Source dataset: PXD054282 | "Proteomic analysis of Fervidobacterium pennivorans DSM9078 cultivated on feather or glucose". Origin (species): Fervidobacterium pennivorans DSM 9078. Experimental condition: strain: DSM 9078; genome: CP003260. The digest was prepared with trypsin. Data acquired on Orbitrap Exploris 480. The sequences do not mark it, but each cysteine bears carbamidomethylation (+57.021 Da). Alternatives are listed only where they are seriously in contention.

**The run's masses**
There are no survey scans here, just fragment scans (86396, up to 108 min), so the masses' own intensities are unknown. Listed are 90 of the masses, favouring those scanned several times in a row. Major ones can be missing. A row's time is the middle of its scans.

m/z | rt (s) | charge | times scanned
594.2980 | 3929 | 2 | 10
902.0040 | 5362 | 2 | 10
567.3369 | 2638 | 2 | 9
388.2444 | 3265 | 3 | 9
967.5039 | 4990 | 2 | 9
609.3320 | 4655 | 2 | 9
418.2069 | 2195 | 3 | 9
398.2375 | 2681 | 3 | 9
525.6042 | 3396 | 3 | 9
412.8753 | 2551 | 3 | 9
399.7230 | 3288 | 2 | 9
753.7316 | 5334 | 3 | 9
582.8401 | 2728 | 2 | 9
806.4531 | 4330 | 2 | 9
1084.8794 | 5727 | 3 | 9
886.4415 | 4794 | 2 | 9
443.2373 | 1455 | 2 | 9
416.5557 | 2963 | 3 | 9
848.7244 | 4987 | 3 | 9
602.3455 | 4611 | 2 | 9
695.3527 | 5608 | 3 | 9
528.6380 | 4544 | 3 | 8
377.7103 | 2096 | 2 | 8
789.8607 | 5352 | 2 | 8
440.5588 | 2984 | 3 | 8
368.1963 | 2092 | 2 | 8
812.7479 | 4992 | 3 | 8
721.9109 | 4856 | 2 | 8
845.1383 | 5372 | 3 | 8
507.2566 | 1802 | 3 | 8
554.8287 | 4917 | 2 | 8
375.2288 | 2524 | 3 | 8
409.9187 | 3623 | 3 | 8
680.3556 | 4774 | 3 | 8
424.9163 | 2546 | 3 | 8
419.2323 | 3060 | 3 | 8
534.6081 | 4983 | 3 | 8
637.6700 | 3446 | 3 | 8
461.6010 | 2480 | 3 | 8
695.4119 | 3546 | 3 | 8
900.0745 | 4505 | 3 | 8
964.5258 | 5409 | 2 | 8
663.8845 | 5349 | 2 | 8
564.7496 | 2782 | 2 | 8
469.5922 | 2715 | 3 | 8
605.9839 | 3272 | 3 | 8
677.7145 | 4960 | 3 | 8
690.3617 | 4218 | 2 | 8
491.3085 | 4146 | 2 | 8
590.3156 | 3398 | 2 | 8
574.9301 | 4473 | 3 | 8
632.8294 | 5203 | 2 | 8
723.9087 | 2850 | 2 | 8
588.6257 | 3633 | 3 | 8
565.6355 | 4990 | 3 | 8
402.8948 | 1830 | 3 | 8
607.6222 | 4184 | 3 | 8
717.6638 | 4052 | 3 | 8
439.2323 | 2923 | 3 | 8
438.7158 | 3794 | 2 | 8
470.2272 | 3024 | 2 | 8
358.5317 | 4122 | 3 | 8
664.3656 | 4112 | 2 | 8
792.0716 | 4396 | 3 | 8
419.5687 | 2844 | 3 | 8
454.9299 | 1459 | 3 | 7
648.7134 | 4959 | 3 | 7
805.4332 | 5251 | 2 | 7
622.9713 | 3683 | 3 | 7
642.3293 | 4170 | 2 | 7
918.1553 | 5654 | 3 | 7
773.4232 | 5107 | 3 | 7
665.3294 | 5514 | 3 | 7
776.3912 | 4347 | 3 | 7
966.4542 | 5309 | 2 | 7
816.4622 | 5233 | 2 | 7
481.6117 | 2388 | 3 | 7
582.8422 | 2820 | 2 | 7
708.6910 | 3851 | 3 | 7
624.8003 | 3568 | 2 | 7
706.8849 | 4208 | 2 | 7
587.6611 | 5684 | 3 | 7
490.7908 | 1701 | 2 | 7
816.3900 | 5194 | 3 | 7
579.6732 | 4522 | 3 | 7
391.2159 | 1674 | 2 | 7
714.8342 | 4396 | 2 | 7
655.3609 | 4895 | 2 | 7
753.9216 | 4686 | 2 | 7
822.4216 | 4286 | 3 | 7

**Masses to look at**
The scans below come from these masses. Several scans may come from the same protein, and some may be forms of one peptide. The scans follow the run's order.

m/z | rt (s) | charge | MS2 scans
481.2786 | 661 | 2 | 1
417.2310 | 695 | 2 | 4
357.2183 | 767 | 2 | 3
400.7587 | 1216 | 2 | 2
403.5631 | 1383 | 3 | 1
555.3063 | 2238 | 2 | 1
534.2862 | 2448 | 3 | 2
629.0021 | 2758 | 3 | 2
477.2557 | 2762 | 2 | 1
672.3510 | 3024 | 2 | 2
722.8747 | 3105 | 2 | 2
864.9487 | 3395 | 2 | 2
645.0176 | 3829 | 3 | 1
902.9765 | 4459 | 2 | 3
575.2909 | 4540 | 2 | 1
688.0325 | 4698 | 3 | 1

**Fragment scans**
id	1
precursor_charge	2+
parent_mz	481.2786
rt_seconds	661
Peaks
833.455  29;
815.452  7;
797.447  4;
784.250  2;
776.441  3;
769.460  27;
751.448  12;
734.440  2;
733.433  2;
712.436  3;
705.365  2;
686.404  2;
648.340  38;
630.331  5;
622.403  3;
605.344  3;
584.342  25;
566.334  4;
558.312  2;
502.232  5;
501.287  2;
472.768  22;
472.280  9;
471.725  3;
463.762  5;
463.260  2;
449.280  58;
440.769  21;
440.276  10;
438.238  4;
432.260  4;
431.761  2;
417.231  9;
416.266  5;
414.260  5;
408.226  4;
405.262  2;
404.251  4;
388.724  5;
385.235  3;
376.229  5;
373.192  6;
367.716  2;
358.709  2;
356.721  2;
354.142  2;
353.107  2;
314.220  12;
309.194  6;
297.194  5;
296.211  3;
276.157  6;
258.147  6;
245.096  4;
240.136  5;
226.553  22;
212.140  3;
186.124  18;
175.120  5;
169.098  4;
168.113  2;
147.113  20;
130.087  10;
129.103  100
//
Possible sequences:
1) KGKPM[Oxidation]KEK (0.99)
Source protein: Small ribosomal subunit protein uS7 (rpsG, H9UDA1)
Matched peaks: y1-H2O 129.103 | precursor-CH4SO++ 449.280 | y5 648.340 | y7 833.455 | y7-CH4SO 769.460 | y5-CH4SO 584.342 | precursor-NH3++ 472.768 | y1 147.113 | b2 186.124 | b7-CH4SO 751.448 | b3 314.220 | y1-NH3 130.087 | y7++ 417.231 | precursor-H2O++ 472.280 | b7 815.452 | y2-H2O 258.147 | internal-KPM[Oxidation] 373.192 | y2 276.157 | y5-H2O 630.331 | b3-NH3 297.194 | y6++ 388.724 | internal-PM[Oxidation]KE 502.232 | b7++ 408.226 | b7-H2O 797.447 | y3 404.251 | b2-NH3 169.098 | y6 776.441 | b6-CH4SO 622.403 | b3-H2O 296.211 | y7-CH4SO++ 385.235 | y6-CH4SO 712.436 | b2-H2O 168.113 | b5 558.312 | internal-KPM[Oxidation]K 501.287 | b6 686.404 | y6-CH4SO++ 356.721

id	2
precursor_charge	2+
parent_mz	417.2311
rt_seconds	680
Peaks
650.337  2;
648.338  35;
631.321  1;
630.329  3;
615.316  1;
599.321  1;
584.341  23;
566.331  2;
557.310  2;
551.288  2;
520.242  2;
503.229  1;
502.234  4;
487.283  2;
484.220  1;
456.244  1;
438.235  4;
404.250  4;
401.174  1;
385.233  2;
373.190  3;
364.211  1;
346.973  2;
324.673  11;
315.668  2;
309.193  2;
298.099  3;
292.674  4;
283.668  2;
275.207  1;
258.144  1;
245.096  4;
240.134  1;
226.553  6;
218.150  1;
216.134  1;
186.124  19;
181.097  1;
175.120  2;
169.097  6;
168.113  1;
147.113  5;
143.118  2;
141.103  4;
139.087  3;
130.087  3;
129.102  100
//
Compared with scan 1, the neutral mass is about 128.09 Da lighter. Shared peaks include that scan's y1, y3 and y5. Moved by the same mass, divided by the ion's charge: scan 1's b3 to 186.124 (b2 here), y6++ to 324.673 (y5++ here).
Possible sequences:
1) GKPM[Oxidation]KEK (0.70)
Source protein: Small ribosomal subunit protein uS7 (rpsG, H9UDA1), if the peptide is right
Matched peaks: y1-H2O 129.102 | y5 648.338 | y5-CH4SO 584.341 | b2 186.124 | y5++ 324.673 | b2-NH3 169.097 | y1 147.113 | y3 404.250 | internal-PM[Oxidation]KE 502.234 | y5-CH4SO++ 292.674 | internal-KPM[Oxidation] 373.190 | y1-NH3 130.087 | y5-H2O 630.329 | y5-H2O++ 315.668 | precursor-CH4SO++ 385.233 | y4 551.288 | y2-H2O 258.144 | b2-H2O 168.113

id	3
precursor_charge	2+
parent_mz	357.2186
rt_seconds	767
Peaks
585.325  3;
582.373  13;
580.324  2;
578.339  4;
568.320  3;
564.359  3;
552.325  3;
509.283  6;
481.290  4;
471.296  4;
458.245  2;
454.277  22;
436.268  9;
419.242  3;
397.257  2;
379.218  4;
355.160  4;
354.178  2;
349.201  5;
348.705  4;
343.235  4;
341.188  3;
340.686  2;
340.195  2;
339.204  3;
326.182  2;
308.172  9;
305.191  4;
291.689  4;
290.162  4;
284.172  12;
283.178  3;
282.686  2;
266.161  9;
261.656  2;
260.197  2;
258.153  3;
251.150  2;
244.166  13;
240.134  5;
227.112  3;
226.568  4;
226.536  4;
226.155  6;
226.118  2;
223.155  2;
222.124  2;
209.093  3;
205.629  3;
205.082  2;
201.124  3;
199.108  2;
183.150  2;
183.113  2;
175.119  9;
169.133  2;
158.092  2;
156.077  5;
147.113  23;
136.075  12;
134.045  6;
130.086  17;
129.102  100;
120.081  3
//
Possible sequences:
1) KNLGPGK (0.60)
Source protein: Helicase SNF2 (ENT72_01070, A0A7C4W364), if the peptide is right
Matched peaks: y1-H2O 129.102 | y1 147.113 | y1-NH3 130.086 | precursor-NH3++ 348.705 | y5 471.296 | y3-H2O 283.178 | y6 585.325 | y4-NH3 341.188 | b3-NH3 339.204 | y6-NH3 568.320 | b2-NH3 226.118 | y4-H2O 340.195

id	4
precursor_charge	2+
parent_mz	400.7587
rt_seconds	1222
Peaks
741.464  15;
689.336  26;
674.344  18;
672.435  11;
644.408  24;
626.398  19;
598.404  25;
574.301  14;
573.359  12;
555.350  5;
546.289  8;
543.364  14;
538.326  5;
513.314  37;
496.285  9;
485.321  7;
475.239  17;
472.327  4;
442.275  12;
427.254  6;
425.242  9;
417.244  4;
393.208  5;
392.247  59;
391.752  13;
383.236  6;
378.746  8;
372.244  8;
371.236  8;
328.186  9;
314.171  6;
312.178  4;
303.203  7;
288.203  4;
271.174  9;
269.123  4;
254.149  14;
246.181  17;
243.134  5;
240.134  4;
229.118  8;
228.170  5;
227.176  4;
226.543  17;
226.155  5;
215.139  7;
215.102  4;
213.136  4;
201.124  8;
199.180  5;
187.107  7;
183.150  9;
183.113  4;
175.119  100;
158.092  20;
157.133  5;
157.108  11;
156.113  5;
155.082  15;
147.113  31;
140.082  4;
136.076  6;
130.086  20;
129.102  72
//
Possible sequences:
1) RTALAIR (0.99)
Source protein: Small ribosomal subunit protein uS7 (rpsG, H9UDA1)
Matched peaks: y1 175.119 | precursor-NH3++ 392.247 | b5 513.314 | a6 598.404 | y6 644.408 | y1-NH3 158.092 | b6 626.398 | y5 543.364 | precursor-H2O++ 391.752 | b4 442.275 | y1-H2O 157.108 | b5-NH3 496.285 | y2-NH3 271.174 | a5 485.321 | y4 472.327 | y2 288.203

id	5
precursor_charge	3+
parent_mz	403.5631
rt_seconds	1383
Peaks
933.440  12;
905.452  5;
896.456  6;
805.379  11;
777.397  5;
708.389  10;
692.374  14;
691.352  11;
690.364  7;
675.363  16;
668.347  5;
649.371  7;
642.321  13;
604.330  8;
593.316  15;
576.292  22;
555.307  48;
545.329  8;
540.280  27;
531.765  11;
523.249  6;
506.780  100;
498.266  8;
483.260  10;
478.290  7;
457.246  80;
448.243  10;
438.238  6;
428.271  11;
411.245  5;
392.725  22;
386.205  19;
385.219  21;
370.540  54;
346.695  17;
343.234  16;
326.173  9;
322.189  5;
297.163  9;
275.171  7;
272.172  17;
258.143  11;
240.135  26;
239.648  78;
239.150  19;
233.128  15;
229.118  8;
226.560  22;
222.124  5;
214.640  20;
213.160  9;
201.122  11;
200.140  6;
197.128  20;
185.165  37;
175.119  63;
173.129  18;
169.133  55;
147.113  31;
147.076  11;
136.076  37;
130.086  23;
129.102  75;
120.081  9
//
Possible sequences:
1) VPVEVQEPRR (0.99)
Source protein: Small ribosomal subunit protein uS7 (rpsG, H9UDA1)
Matched peaks: y8++ 506.780 | y7++ 457.246 | y1 175.119 | a2 169.133 | y9+++ 370.540 | y9++ 555.307 | y6++ 392.725 | b2 197.128 | y3++ 214.640 | y3 428.271 | y7-H2O++ 448.243 | internal-PVE 326.173 | y8-NH3++ 498.266 | y7-NH3 896.456 | y5-NH3 668.347 | y3-NH3 411.245

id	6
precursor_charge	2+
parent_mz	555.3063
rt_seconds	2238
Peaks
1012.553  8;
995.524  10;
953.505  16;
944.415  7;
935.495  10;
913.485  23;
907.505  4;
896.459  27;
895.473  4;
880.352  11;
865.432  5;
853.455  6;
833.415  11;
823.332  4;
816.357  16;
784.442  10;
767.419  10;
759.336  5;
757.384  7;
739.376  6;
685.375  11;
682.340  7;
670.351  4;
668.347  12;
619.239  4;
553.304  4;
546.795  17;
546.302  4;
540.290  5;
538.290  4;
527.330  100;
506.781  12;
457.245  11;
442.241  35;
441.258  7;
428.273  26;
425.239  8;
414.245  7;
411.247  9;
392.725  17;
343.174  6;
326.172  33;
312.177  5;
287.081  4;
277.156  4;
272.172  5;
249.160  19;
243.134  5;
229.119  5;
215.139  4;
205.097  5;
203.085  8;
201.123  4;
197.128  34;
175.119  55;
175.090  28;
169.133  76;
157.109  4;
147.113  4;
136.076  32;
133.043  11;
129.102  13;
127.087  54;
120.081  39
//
Compared with scan 5, this peptide measures about 99.07 Da lighter. Recurring here: that scan's y1, y3, y6++, y7++ and y8++.
Possible sequences:
1) PVEVQEPRR (0.99)
Source protein: Small ribosomal subunit protein uS7 (rpsG, H9UDA1)
Matched peaks: a2 169.133 | y1 175.119 | b2 197.128 | b3 326.172 | y7-NH3 896.459 | y3 428.273 | y7 913.485 | y6++ 392.725 | precursor-NH3++ 546.795 | y8++ 506.781 | y5-NH3 668.347 | y5 685.375 | y7++ 457.245 | y8-NH3 995.524 | y6 784.442 | b8 935.495 | y6-NH3 767.419 | y3-NH3 411.247 | b4 425.239 | y8 1012.553 | b6 682.340 | y4-NH3 540.290 | internal-VE 229.119 | y1-H2O 157.109 | precursor-H2O++ 546.302 | a8 907.505 | y7-H2O 895.473 | internal-VE-CO 201.123

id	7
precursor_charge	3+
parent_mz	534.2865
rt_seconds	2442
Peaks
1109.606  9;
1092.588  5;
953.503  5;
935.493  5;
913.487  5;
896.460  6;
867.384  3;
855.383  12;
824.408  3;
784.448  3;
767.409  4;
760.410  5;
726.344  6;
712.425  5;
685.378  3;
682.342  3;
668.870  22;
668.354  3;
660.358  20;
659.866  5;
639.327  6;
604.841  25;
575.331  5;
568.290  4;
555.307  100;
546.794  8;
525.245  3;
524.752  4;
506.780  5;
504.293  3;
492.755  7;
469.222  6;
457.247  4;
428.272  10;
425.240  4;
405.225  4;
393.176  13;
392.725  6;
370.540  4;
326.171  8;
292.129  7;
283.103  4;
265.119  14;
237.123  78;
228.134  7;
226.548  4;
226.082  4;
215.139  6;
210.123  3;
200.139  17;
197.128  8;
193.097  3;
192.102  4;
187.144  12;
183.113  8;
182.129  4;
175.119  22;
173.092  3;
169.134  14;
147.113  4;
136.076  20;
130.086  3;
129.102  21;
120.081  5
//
Against scan 5, this peptide measures about 392.17 Da heavier. Shared peaks include that scan's y1, y3, y6++, y7++, y8++ and y9++.
Possible sequences:
1) TYQVPVEVQEPRR (0.99)
Source protein: Small ribosomal subunit protein uS7 (rpsG, H9UDA1)
Matched peaks: y9++ 555.307 | a2 237.123 | y10++ 604.841 | y1 175.119 | y11++ 668.870 | imm. Y 136.076 | y11-NH3++ 660.358 | internal-QV-CO 200.139 | internal-VP-CO 169.134 | b2 265.119 | b3 393.176 | y3 428.272 | y9 1109.606 | internal-VP 197.128 | y9-NH3++ 546.794 | internal-PVE 326.171 | internal-QV 228.134 | internal-YQ 292.129 | y7-NH3 896.460 | y6++ 392.725 | y11-H2O++ 659.866 | y7 913.487 | y9-NH3 1092.588 | y8++ 506.780 | y7++ 457.247 | internal-VPVE 425.240 | y6-NH3 767.409 | y5-NH3 668.354 | y5 685.378 | y6 784.448 | internal-PVEVQE 682.342

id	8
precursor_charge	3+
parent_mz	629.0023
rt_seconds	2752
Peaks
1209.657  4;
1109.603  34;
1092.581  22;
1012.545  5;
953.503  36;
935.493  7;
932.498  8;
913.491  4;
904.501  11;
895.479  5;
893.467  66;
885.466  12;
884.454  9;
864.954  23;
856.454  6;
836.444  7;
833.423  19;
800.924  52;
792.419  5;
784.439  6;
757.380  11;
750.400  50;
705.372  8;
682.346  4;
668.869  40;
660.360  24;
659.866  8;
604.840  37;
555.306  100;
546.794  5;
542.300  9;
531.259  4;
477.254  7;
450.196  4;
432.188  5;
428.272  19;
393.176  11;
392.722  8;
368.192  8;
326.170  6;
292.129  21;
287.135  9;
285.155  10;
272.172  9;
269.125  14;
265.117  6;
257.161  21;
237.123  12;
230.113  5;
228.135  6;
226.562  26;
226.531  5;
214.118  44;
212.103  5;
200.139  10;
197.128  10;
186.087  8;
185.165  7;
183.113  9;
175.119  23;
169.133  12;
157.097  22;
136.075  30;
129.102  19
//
Against scan 7, the neutral mass is about 284.15 Da heavier. Recurring here: that scan's y3, y6, y6++, y7, y9, y9++, y10++ and y11++.
Possible sequences:
1) VGGATYQVPVEVQEPRR (0.99)
Source protein: Small ribosomal subunit protein uS7 (rpsG, H9UDA1)
Matched peaks: y9++ 555.306 | y16++ 893.467 | y13++ 800.924 | y12++ 750.400 | b3 214.118 | y11++ 668.869 | y10++ 604.840 | y9 1109.603 | imm. Y 136.075 | y11-NH3++ 660.360 | y15++ 864.954 | y1 175.119 | y9-NH3 1092.581 | b2 157.097 | a4 257.161 | internal-YQ 292.129 | y3 428.272 | a2 129.102 | internal-VP-CO 169.133 | internal-TY-CO 237.123 | internal-TYQ 393.176 | internal-VP 197.128 | b4 285.155 | internal-QV-CO 200.139 | internal-GGAT 287.135 | y16-H2O++ 884.454 | y6++ 392.722 | b5-H2O 368.192 | internal-GGA 186.087 | y11-H2O++ 659.866 | y14++ 836.444 | internal-PVE 326.170 | y6 784.439 | internal-QV 228.135 | internal-TY 265.117 | internal-GAT-H2O 212.103 | y8 1012.545 | y7-H2O 895.479 | y9-NH3++ 546.794 | internal-GAT 230.113 | y7 913.491 | b6-H2O 531.259

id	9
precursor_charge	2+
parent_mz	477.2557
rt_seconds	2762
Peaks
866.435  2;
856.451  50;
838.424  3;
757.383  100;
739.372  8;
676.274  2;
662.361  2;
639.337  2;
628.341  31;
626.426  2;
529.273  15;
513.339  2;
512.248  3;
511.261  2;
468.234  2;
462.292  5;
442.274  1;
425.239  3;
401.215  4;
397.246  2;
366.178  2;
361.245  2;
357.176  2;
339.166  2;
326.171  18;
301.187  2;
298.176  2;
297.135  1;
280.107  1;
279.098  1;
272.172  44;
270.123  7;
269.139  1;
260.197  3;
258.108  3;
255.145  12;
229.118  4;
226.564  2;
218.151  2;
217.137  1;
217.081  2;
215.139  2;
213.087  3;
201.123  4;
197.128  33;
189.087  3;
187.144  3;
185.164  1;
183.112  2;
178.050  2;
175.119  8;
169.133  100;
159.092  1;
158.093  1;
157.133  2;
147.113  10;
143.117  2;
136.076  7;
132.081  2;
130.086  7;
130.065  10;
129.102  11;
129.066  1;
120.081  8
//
Compared with scan 6, this peptide measures about 156.10 Da lighter. Shared peaks include that scan's b2, b3, b4 and y1. Moved by the same mass: scan 6's y3 to 272.172 (y2 here), y5 to 529.273 (y4 here), y6 to 628.341 (y5 here), y7 to 757.383 (y6 here), y8 to 856.451 (y7 here).
Possible sequences:
1) PVEVQEPR (0.99)
Source protein: Small ribosomal subunit protein uS7 (rpsG, H9UDA1)
Matched peaks: y6 757.383 | a2 169.133 | y7 856.451 | y2 272.172 | b2 197.128 | y5 628.341 | b3 326.171 | y4 529.273 | y2-NH3 255.145 | y6-H2O 739.372 | y1 175.119 | internal-VE 229.118 | y3 401.215 | internal-VE-CO 201.123 | b4 425.239 | y4-NH3 512.248 | internal-QE 258.108 | internal-EVQ 357.176 | internal-EVQ-H2O 339.166 | y4-H2O 511.261 | a4 397.246 | a3 298.176 | y1-NH3 158.093

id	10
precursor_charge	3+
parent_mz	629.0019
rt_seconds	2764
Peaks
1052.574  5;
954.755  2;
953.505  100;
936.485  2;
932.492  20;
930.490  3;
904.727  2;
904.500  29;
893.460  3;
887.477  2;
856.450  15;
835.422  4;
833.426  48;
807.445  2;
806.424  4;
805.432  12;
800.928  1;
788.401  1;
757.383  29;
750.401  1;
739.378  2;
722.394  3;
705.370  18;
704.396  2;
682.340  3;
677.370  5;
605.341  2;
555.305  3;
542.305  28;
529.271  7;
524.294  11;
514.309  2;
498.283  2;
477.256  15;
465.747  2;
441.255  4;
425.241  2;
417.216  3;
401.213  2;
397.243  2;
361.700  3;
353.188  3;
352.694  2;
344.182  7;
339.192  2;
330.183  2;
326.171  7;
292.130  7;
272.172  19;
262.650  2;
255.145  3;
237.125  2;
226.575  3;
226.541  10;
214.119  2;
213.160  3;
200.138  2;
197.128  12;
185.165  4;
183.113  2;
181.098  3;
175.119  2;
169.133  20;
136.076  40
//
Against scan 9, the neutral mass is about 931.49 Da heavier. The peaks in common include that scan's y1, y2, y3, y4, y6 and y7.
Possible sequences:
1) RVGGATYQVPVEVQEPR (0.99)
Source protein: Small ribosomal subunit protein uS7 (rpsG, H9UDA1)
Matched peaks: y8 953.505 | b8 833.426 | imm. Y 136.076 | a9 904.500 | y6 757.383 | b6 542.305 | internal-VP-CO 169.133 | b9 932.492 | y2 272.172 | b7 705.370 | y8++ 477.256 | y7 856.450 | a8 805.432 | internal-VP 197.128 | b6-H2O 524.294 | internal-YQ 292.130 | y4 529.271 | internal-PVE 326.171 | b7-H2O++ 344.182 | a7 677.370 | y9 1052.574 | b5 441.255 | b7++ 353.188 | b8++ 417.216 | internal-PVEVQE 682.340 | y2-NH3 255.145 | internal-VPVE 425.241 | y3 401.213 | internal-VGG 214.119 | a6 514.309 | y6-H2O 739.378 | b6-H2O++ 262.650 | y8-NH3 936.485 | y1 175.119

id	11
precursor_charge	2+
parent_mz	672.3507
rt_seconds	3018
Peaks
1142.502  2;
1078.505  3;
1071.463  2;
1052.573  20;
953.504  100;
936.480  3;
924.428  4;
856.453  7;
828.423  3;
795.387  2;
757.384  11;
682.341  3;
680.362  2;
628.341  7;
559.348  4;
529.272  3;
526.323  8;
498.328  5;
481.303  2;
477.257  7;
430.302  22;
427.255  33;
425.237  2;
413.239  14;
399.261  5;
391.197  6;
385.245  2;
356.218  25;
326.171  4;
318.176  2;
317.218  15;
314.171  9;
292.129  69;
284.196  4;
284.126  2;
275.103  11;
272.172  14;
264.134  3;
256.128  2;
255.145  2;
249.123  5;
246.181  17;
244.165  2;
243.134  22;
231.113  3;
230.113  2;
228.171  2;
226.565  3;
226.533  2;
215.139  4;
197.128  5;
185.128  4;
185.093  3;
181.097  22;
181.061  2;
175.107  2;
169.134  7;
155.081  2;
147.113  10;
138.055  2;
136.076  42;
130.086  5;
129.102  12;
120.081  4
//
Relative to scan 9, the neutral mass is about 390.19 Da heavier. Shared peaks include scan 9's y2, y4, y5, y6 and y7.
Possible sequences:
1) YQVPVEVQEPR (0.99)
Source protein: Small ribosomal subunit protein uS7 (rpsG, H9UDA1)
Matched peaks: y8 953.504 | b2 292.129 | imm. Y 136.076 | y9 1052.573 | y2 272.172 | b2-NH3 275.103 | y6 757.384 | y8++ 477.257 | y5 628.341 | internal-VP-CO 169.134 | y7 856.453 | b3 391.197 | internal-VP 197.128 | internal-PVE 326.171 | a2 264.134 | y4 529.272 | internal-PVEVQE 682.341 | y8-NH3 936.480 | y2-NH3 255.145 | internal-VPVE 425.237

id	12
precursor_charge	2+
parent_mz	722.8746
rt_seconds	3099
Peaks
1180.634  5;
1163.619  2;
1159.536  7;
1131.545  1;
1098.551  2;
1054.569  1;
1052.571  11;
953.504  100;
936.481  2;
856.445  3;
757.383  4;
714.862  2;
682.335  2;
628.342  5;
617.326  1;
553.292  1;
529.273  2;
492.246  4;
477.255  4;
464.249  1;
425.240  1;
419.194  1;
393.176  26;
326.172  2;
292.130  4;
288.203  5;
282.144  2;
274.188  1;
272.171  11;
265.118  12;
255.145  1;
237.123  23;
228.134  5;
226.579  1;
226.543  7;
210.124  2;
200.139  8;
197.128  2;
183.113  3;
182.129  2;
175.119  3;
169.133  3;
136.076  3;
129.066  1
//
Relative to scan 11, the neutral mass is about 101.05 Da heavier. The peaks in common include that scan's y2, y4, y5, y6, y7, y8, y8++ and y9. Shifted by that mass: scan 11's b2 to 393.176 (b3 here), b3 to 492.246 (b4 here).
Possible sequences:
1) TYQVPVEVQEPR (0.99)
Source protein: Small ribosomal subunit protein uS7 (rpsG, H9UDA1)
Matched peaks: y8 953.504 | b3 393.176 | a2 237.123 | b2 265.118 | y2 272.171 | y9 1052.571 | internal-QV-CO 200.139 | internal-QV 228.134 | y10 1180.634 | y5 628.342 | y8++ 477.255 | internal-YQ 292.130 | y6 757.383 | b4 492.246 | y1 175.119 | imm. Y 136.076 | internal-VP-CO 169.133 | y7 856.445 | internal-VP 197.128 | y8-NH3 936.481 | y4 529.273 | internal-PVE 326.172 | internal-VPVE 425.240 | a4 464.249 | y2-NH3 255.145

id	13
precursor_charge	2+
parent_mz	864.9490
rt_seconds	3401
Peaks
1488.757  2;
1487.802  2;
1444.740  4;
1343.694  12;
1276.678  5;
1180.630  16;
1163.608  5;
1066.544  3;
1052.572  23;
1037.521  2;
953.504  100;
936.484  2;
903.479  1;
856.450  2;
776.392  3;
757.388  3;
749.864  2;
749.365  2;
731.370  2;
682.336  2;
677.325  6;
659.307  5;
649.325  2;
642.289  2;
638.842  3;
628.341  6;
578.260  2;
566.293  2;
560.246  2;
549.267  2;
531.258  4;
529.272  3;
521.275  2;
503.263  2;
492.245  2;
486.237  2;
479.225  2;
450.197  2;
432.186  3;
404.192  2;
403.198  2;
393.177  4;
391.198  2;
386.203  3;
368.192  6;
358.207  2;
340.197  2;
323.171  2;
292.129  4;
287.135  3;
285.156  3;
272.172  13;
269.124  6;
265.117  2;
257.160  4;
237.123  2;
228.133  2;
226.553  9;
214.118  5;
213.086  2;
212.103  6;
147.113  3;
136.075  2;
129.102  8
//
Against scan 10, the neutral mass is about 156.10 Da lighter. Shared peaks include that scan's y2, y4, y6, y7, y8 and y9. Shifted by that mass: that scan's b5 to 285.156 (b4 here), b6 to 386.203 (b5 here), b7 to 549.267 (b6 here), b8 to 677.325 (b7 here), b9 to 776.392 (b8 here).
Possible sequences:
1) VGGATYQVPVEVQEPR (0.99)
Source protein: Small ribosomal subunit protein uS7 (rpsG, H9UDA1)
Matched peaks: y8 953.504 | y9 1052.572 | y10 1180.630 | y2 272.172 | y11 1343.694 | a2 129.102 | b5-H2O 368.192 | b7 677.325 | y5 628.341 | y10-NH3 1163.608 | b3 214.118 | a4 257.160 | internal-YQ 292.129 | b6-H2O 531.258 | y12 1444.740 | internal-TYQ 393.177 | y6 757.388 | b8 776.392 | internal-GGAT 287.135 | b4 285.156 | b5 386.203 | y4 529.272 | imm. Y 136.075 | internal-TY 265.117 | b6 549.267 | internal-YQV 391.198 | y8-NH3 936.484 | internal-TYQV 492.245 | internal-PVEVQE 682.336 | internal-QV 228.133 | a6 521.275 | internal-TY-CO 237.123 | y7 856.450 | a5 358.207 | a7 649.325

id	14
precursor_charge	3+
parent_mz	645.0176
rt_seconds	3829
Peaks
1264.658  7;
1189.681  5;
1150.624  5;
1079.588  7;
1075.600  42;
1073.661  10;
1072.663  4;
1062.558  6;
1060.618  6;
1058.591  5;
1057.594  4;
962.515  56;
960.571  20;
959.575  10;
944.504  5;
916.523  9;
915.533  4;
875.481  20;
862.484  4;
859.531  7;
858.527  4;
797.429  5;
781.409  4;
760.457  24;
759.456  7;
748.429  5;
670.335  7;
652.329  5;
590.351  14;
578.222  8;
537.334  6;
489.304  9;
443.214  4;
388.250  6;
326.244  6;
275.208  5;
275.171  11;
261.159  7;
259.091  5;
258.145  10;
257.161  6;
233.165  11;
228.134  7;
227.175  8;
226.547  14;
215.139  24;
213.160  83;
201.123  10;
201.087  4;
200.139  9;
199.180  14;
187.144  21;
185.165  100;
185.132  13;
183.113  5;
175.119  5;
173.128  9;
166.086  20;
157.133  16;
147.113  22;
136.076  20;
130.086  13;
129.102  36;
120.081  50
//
Possible sequences:
1) LAEELLNAYNNTGAAIKK (0.90)
Source protein: Small ribosomal subunit protein uS7 (rpsG, H9UDA1)
Matched peaks: y1-H2O 129.102 | y1 147.113 | imm. Y 136.076 | a2 157.133 | y1-NH3 130.086 | y9 916.523 | y10 1079.588 | y12 1264.658 | y10-NH3 1062.558 | y2 275.208 | y11 1150.624 | b4 443.214
Likely also present: VLLSDGLTTIQK (2+, m/z 644.38): b2 213.160 | y2 275.171 | b3 326.244 | y4 489.304 | y5 590.351 | y7 760.457 | y8 875.481 | y9 962.515 | y10 1075.600

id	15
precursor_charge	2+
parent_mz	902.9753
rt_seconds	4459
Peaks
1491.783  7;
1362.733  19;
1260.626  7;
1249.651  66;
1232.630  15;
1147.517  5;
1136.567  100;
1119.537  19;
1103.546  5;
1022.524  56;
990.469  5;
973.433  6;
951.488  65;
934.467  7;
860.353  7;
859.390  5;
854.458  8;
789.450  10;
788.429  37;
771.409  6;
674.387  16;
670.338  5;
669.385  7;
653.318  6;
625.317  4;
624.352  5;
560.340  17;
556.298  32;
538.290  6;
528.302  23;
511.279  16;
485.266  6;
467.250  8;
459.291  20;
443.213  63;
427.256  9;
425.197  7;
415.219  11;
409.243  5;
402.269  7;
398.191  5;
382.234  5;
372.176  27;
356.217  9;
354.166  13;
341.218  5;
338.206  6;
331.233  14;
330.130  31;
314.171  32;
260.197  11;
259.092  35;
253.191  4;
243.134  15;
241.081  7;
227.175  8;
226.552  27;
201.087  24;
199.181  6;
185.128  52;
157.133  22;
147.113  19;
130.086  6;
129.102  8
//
Compared with scan 14, this peptide measures about 128.09 Da lighter. Recurring here: that scan's b4 and y1. Moved by the same mass: scan 14's y9 to 788.429 (y8 here), y10 to 951.488 (y9 here), y11 to 1022.524 (y10 here), y12 to 1136.567 (y11 here).
Possible sequences:
1) LAEELLNAYNNTGAAIK (0.99)
Source protein: Small ribosomal subunit protein uS7 (rpsG, H9UDA1)
Matched peaks: y11 1136.567 | y12 1249.651 | y9 951.488 | b4 443.213 | y10 1022.524 | b2 185.128 | y8 788.429 | internal-EE 259.092 | b3 314.171 | b5 556.298 | internal-AEE 330.130 | internal-EEL 372.176 | internal-AE 201.087 | a5 528.302 | a2 157.133 | y5 459.291 | y1 147.113 | y11-NH3 1119.537 | y13 1362.733 | y6 560.340 | y7 674.387 | internal-EL 243.134 | y12-NH3 1232.630 | y3 331.233 | internal-EEL-H2O 354.166 | a4 415.219 | y2 260.197 | internal-ELL 356.217 | internal-LL 227.175 | b8 854.458 | y1-H2O 129.102 | internal-EE-H2O 241.081 | y4 402.269 | y14 1491.783 | y9-NH3 934.467 | b6 669.385 | y1-NH3 130.086 | internal-ELL-H2O 338.206 | internal-LL-CO 199.181 | b5-H2O 538.290 | internal-LLN 341.218

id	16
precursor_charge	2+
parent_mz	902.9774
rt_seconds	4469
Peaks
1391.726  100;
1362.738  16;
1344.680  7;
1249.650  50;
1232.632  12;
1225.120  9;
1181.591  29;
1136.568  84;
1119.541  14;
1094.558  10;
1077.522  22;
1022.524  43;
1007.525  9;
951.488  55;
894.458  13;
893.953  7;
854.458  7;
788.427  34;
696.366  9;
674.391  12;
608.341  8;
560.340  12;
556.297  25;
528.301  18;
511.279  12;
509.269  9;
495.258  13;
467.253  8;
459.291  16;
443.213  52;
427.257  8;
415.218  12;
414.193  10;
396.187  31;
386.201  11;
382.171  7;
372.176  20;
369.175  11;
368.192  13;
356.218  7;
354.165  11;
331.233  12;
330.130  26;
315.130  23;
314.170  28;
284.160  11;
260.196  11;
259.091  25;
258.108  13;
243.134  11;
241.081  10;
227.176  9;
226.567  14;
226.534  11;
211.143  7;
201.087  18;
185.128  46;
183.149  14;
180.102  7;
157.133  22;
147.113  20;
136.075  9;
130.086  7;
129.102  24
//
The same precursor as scan 15 and at about the same time. Shared peaks include that scan's y5, y6, y8, y9, y10, y11, y12 and y13.
Possible sequences:
1) LAEELLNAYNNTGAAIK (0.99)
Source protein: Small ribosomal subunit protein uS7 (rpsG, H9UDA1)
Matched peaks: y11 1136.568 | y9 951.488 | b4 443.213 | y12 1249.650 | b2 185.128 | y10 1022.524 | y8 788.427 | b3 314.170 | internal-AEE 330.130 | b5 556.297 | internal-EE 259.091 | y1-H2O 129.102 | a2 157.133 | internal-EEL 372.176 | y1 147.113 | internal-AE 201.087 | a5 528.301 | y13 1362.738 | y5 459.291 | y11-NH3 1119.541 | precursor-NH3++ 894.458 | a4 415.218 | y3 331.233 | y12-NH3 1232.632 | y6 560.340 | internal-EL 243.134 | internal-EEL-H2O 354.165 | y2 260.196 | y8-NH3++ 386.201 | internal-EE-H2O 241.081 | imm. Y 136.075 | internal-LL 227.176 | y1-NH3 130.086 | internal-ELL 356.218 | b8 854.458

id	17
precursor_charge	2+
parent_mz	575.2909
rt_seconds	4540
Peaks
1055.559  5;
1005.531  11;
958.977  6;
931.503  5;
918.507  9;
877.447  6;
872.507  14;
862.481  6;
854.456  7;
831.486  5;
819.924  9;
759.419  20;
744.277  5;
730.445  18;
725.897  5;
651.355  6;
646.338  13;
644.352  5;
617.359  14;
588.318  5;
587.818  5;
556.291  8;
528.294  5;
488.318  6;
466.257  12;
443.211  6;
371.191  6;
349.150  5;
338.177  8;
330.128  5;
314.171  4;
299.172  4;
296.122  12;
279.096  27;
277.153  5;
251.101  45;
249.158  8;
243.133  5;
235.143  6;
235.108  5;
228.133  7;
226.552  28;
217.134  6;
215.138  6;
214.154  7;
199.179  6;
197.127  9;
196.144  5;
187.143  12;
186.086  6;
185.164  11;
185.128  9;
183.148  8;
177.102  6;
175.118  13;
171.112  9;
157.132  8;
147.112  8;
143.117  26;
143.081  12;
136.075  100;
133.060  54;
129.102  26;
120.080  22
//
Against scan 15, this peptide measures about 655.37 Da lighter. The peaks in common include that scan's b2, b3, b4, b5 and b8. Shifted by that mass: scan 15's y8 to 133.060 (y1 here), y9 to 296.122 (y2 here).
Possible sequences:
1) LAEELLNAYN (0.99)
Source protein: Small ribosomal subunit protein uS7 (rpsG, H9UDA1)
Matched peaks: imm. Y 136.075 | y1 133.060 | y2-NH3 279.096 | y2 296.122 | b2 185.128 | b5 556.291 | a2 157.132 | b8 854.456 | b4 443.211 | internal-AEE 330.128 | y3-H2O 349.150 | b3 314.171 | internal-LNA 299.172

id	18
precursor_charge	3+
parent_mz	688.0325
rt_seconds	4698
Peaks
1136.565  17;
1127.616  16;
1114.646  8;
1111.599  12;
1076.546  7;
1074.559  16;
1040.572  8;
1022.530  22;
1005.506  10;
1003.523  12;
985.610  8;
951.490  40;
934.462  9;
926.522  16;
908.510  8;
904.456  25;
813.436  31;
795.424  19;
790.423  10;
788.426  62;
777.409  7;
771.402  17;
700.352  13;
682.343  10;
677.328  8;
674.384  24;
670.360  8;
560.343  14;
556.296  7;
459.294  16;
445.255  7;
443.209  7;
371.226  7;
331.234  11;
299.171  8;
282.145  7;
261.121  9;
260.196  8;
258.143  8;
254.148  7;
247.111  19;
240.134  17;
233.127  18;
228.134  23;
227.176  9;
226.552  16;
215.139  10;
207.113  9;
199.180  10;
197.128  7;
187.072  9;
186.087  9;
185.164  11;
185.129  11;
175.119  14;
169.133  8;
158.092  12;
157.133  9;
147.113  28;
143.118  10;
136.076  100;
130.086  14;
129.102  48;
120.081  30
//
Relative to scan 16, the neutral mass is about 257.14 Da heavier. The peaks in common include scan 16's y2, y3, y5, y6, y8, y9, y10 and y11. Shifted by that mass: that scan's b4 to 700.352 (b6 here), b5 to 813.436 (b7 here), b8 to 1111.599 (b10 here).
Possible sequences:
1) EKLAEELLNAYNNTGAAIK (0.99)
Source protein: Small ribosomal subunit protein uS7 (rpsG, H9UDA1)
Matched peaks: imm. Y 136.076 | y8 788.426 | y1-H2O 129.102 | y9 951.490 | b7 813.436 | y1 147.113 | y7 674.384 | internal-LN 228.134 | y10 1022.530 | b7-H2O 795.424 | y8-NH3 771.402 | b2-H2O 240.134 | y11 1136.565 | b8 926.522 | y5 459.294 | y1-NH3 130.086 | y6 560.343 | b6 700.352 | b10 1111.599 | internal-NA-CO 158.092 | y3 331.234 | internal-LA 185.129 | internal-LL-CO 199.180 | y10-NH3 1005.506 | internal-NA 186.087 | y9-NH3 934.462 | internal-LA-CO 157.133 | internal-LL 227.176 | y2 260.196 | b8-H2O 908.510 | b9 1040.572 | internal-LNA 299.171 | b2 258.143 | b3 371.226 | b10++ 556.296

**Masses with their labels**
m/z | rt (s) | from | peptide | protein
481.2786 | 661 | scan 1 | KGKPM[Oxidation]KEK | rpsG
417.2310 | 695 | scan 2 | GKPM[Oxidation]KEK (uncertain) | rpsG, if the peptide is right
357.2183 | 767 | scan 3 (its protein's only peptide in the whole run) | KNLGPGK (uncertain) | Helicase SNF2 (A0A7C4W364), if the peptide is right (rests on one peptide)
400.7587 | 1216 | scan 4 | RTALAIR | rpsG
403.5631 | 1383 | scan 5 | VPVEVQEPRR | rpsG
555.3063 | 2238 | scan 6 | PVEVQEPRR | rpsG
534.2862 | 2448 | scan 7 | TYQVPVEVQEPRR | rpsG
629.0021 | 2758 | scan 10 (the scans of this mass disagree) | RVGGATYQVPVEVQEPR | rpsG
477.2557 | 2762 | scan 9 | PVEVQEPR | rpsG
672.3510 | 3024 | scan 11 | YQVPVEVQEPR | rpsG
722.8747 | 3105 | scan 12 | TYQVPVEVQEPR | rpsG
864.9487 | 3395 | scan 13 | VGGATYQVPVEVQEPR | rpsG
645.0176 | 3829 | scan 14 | LAEELLNAYNNTGAAIKK | rpsG
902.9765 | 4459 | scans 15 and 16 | LAEELLNAYNNTGAAIK | rpsG
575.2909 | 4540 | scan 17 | LAEELLNAYN | rpsG
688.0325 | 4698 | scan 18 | EKLAEELLNAYNNTGAAIK | rpsG

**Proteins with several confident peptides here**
- Scans 1, 4, 5, 6, 7, 8, 9, 10, 11, 12, 13, 14, 15, 16, 17 and 18: 15 peptides of Small ribosomal subunit protein uS7 (rpsG, H9UDA1). These scans cover residues 78-101 and 111-136 of its 155 residues. Scan 2 may belong here too.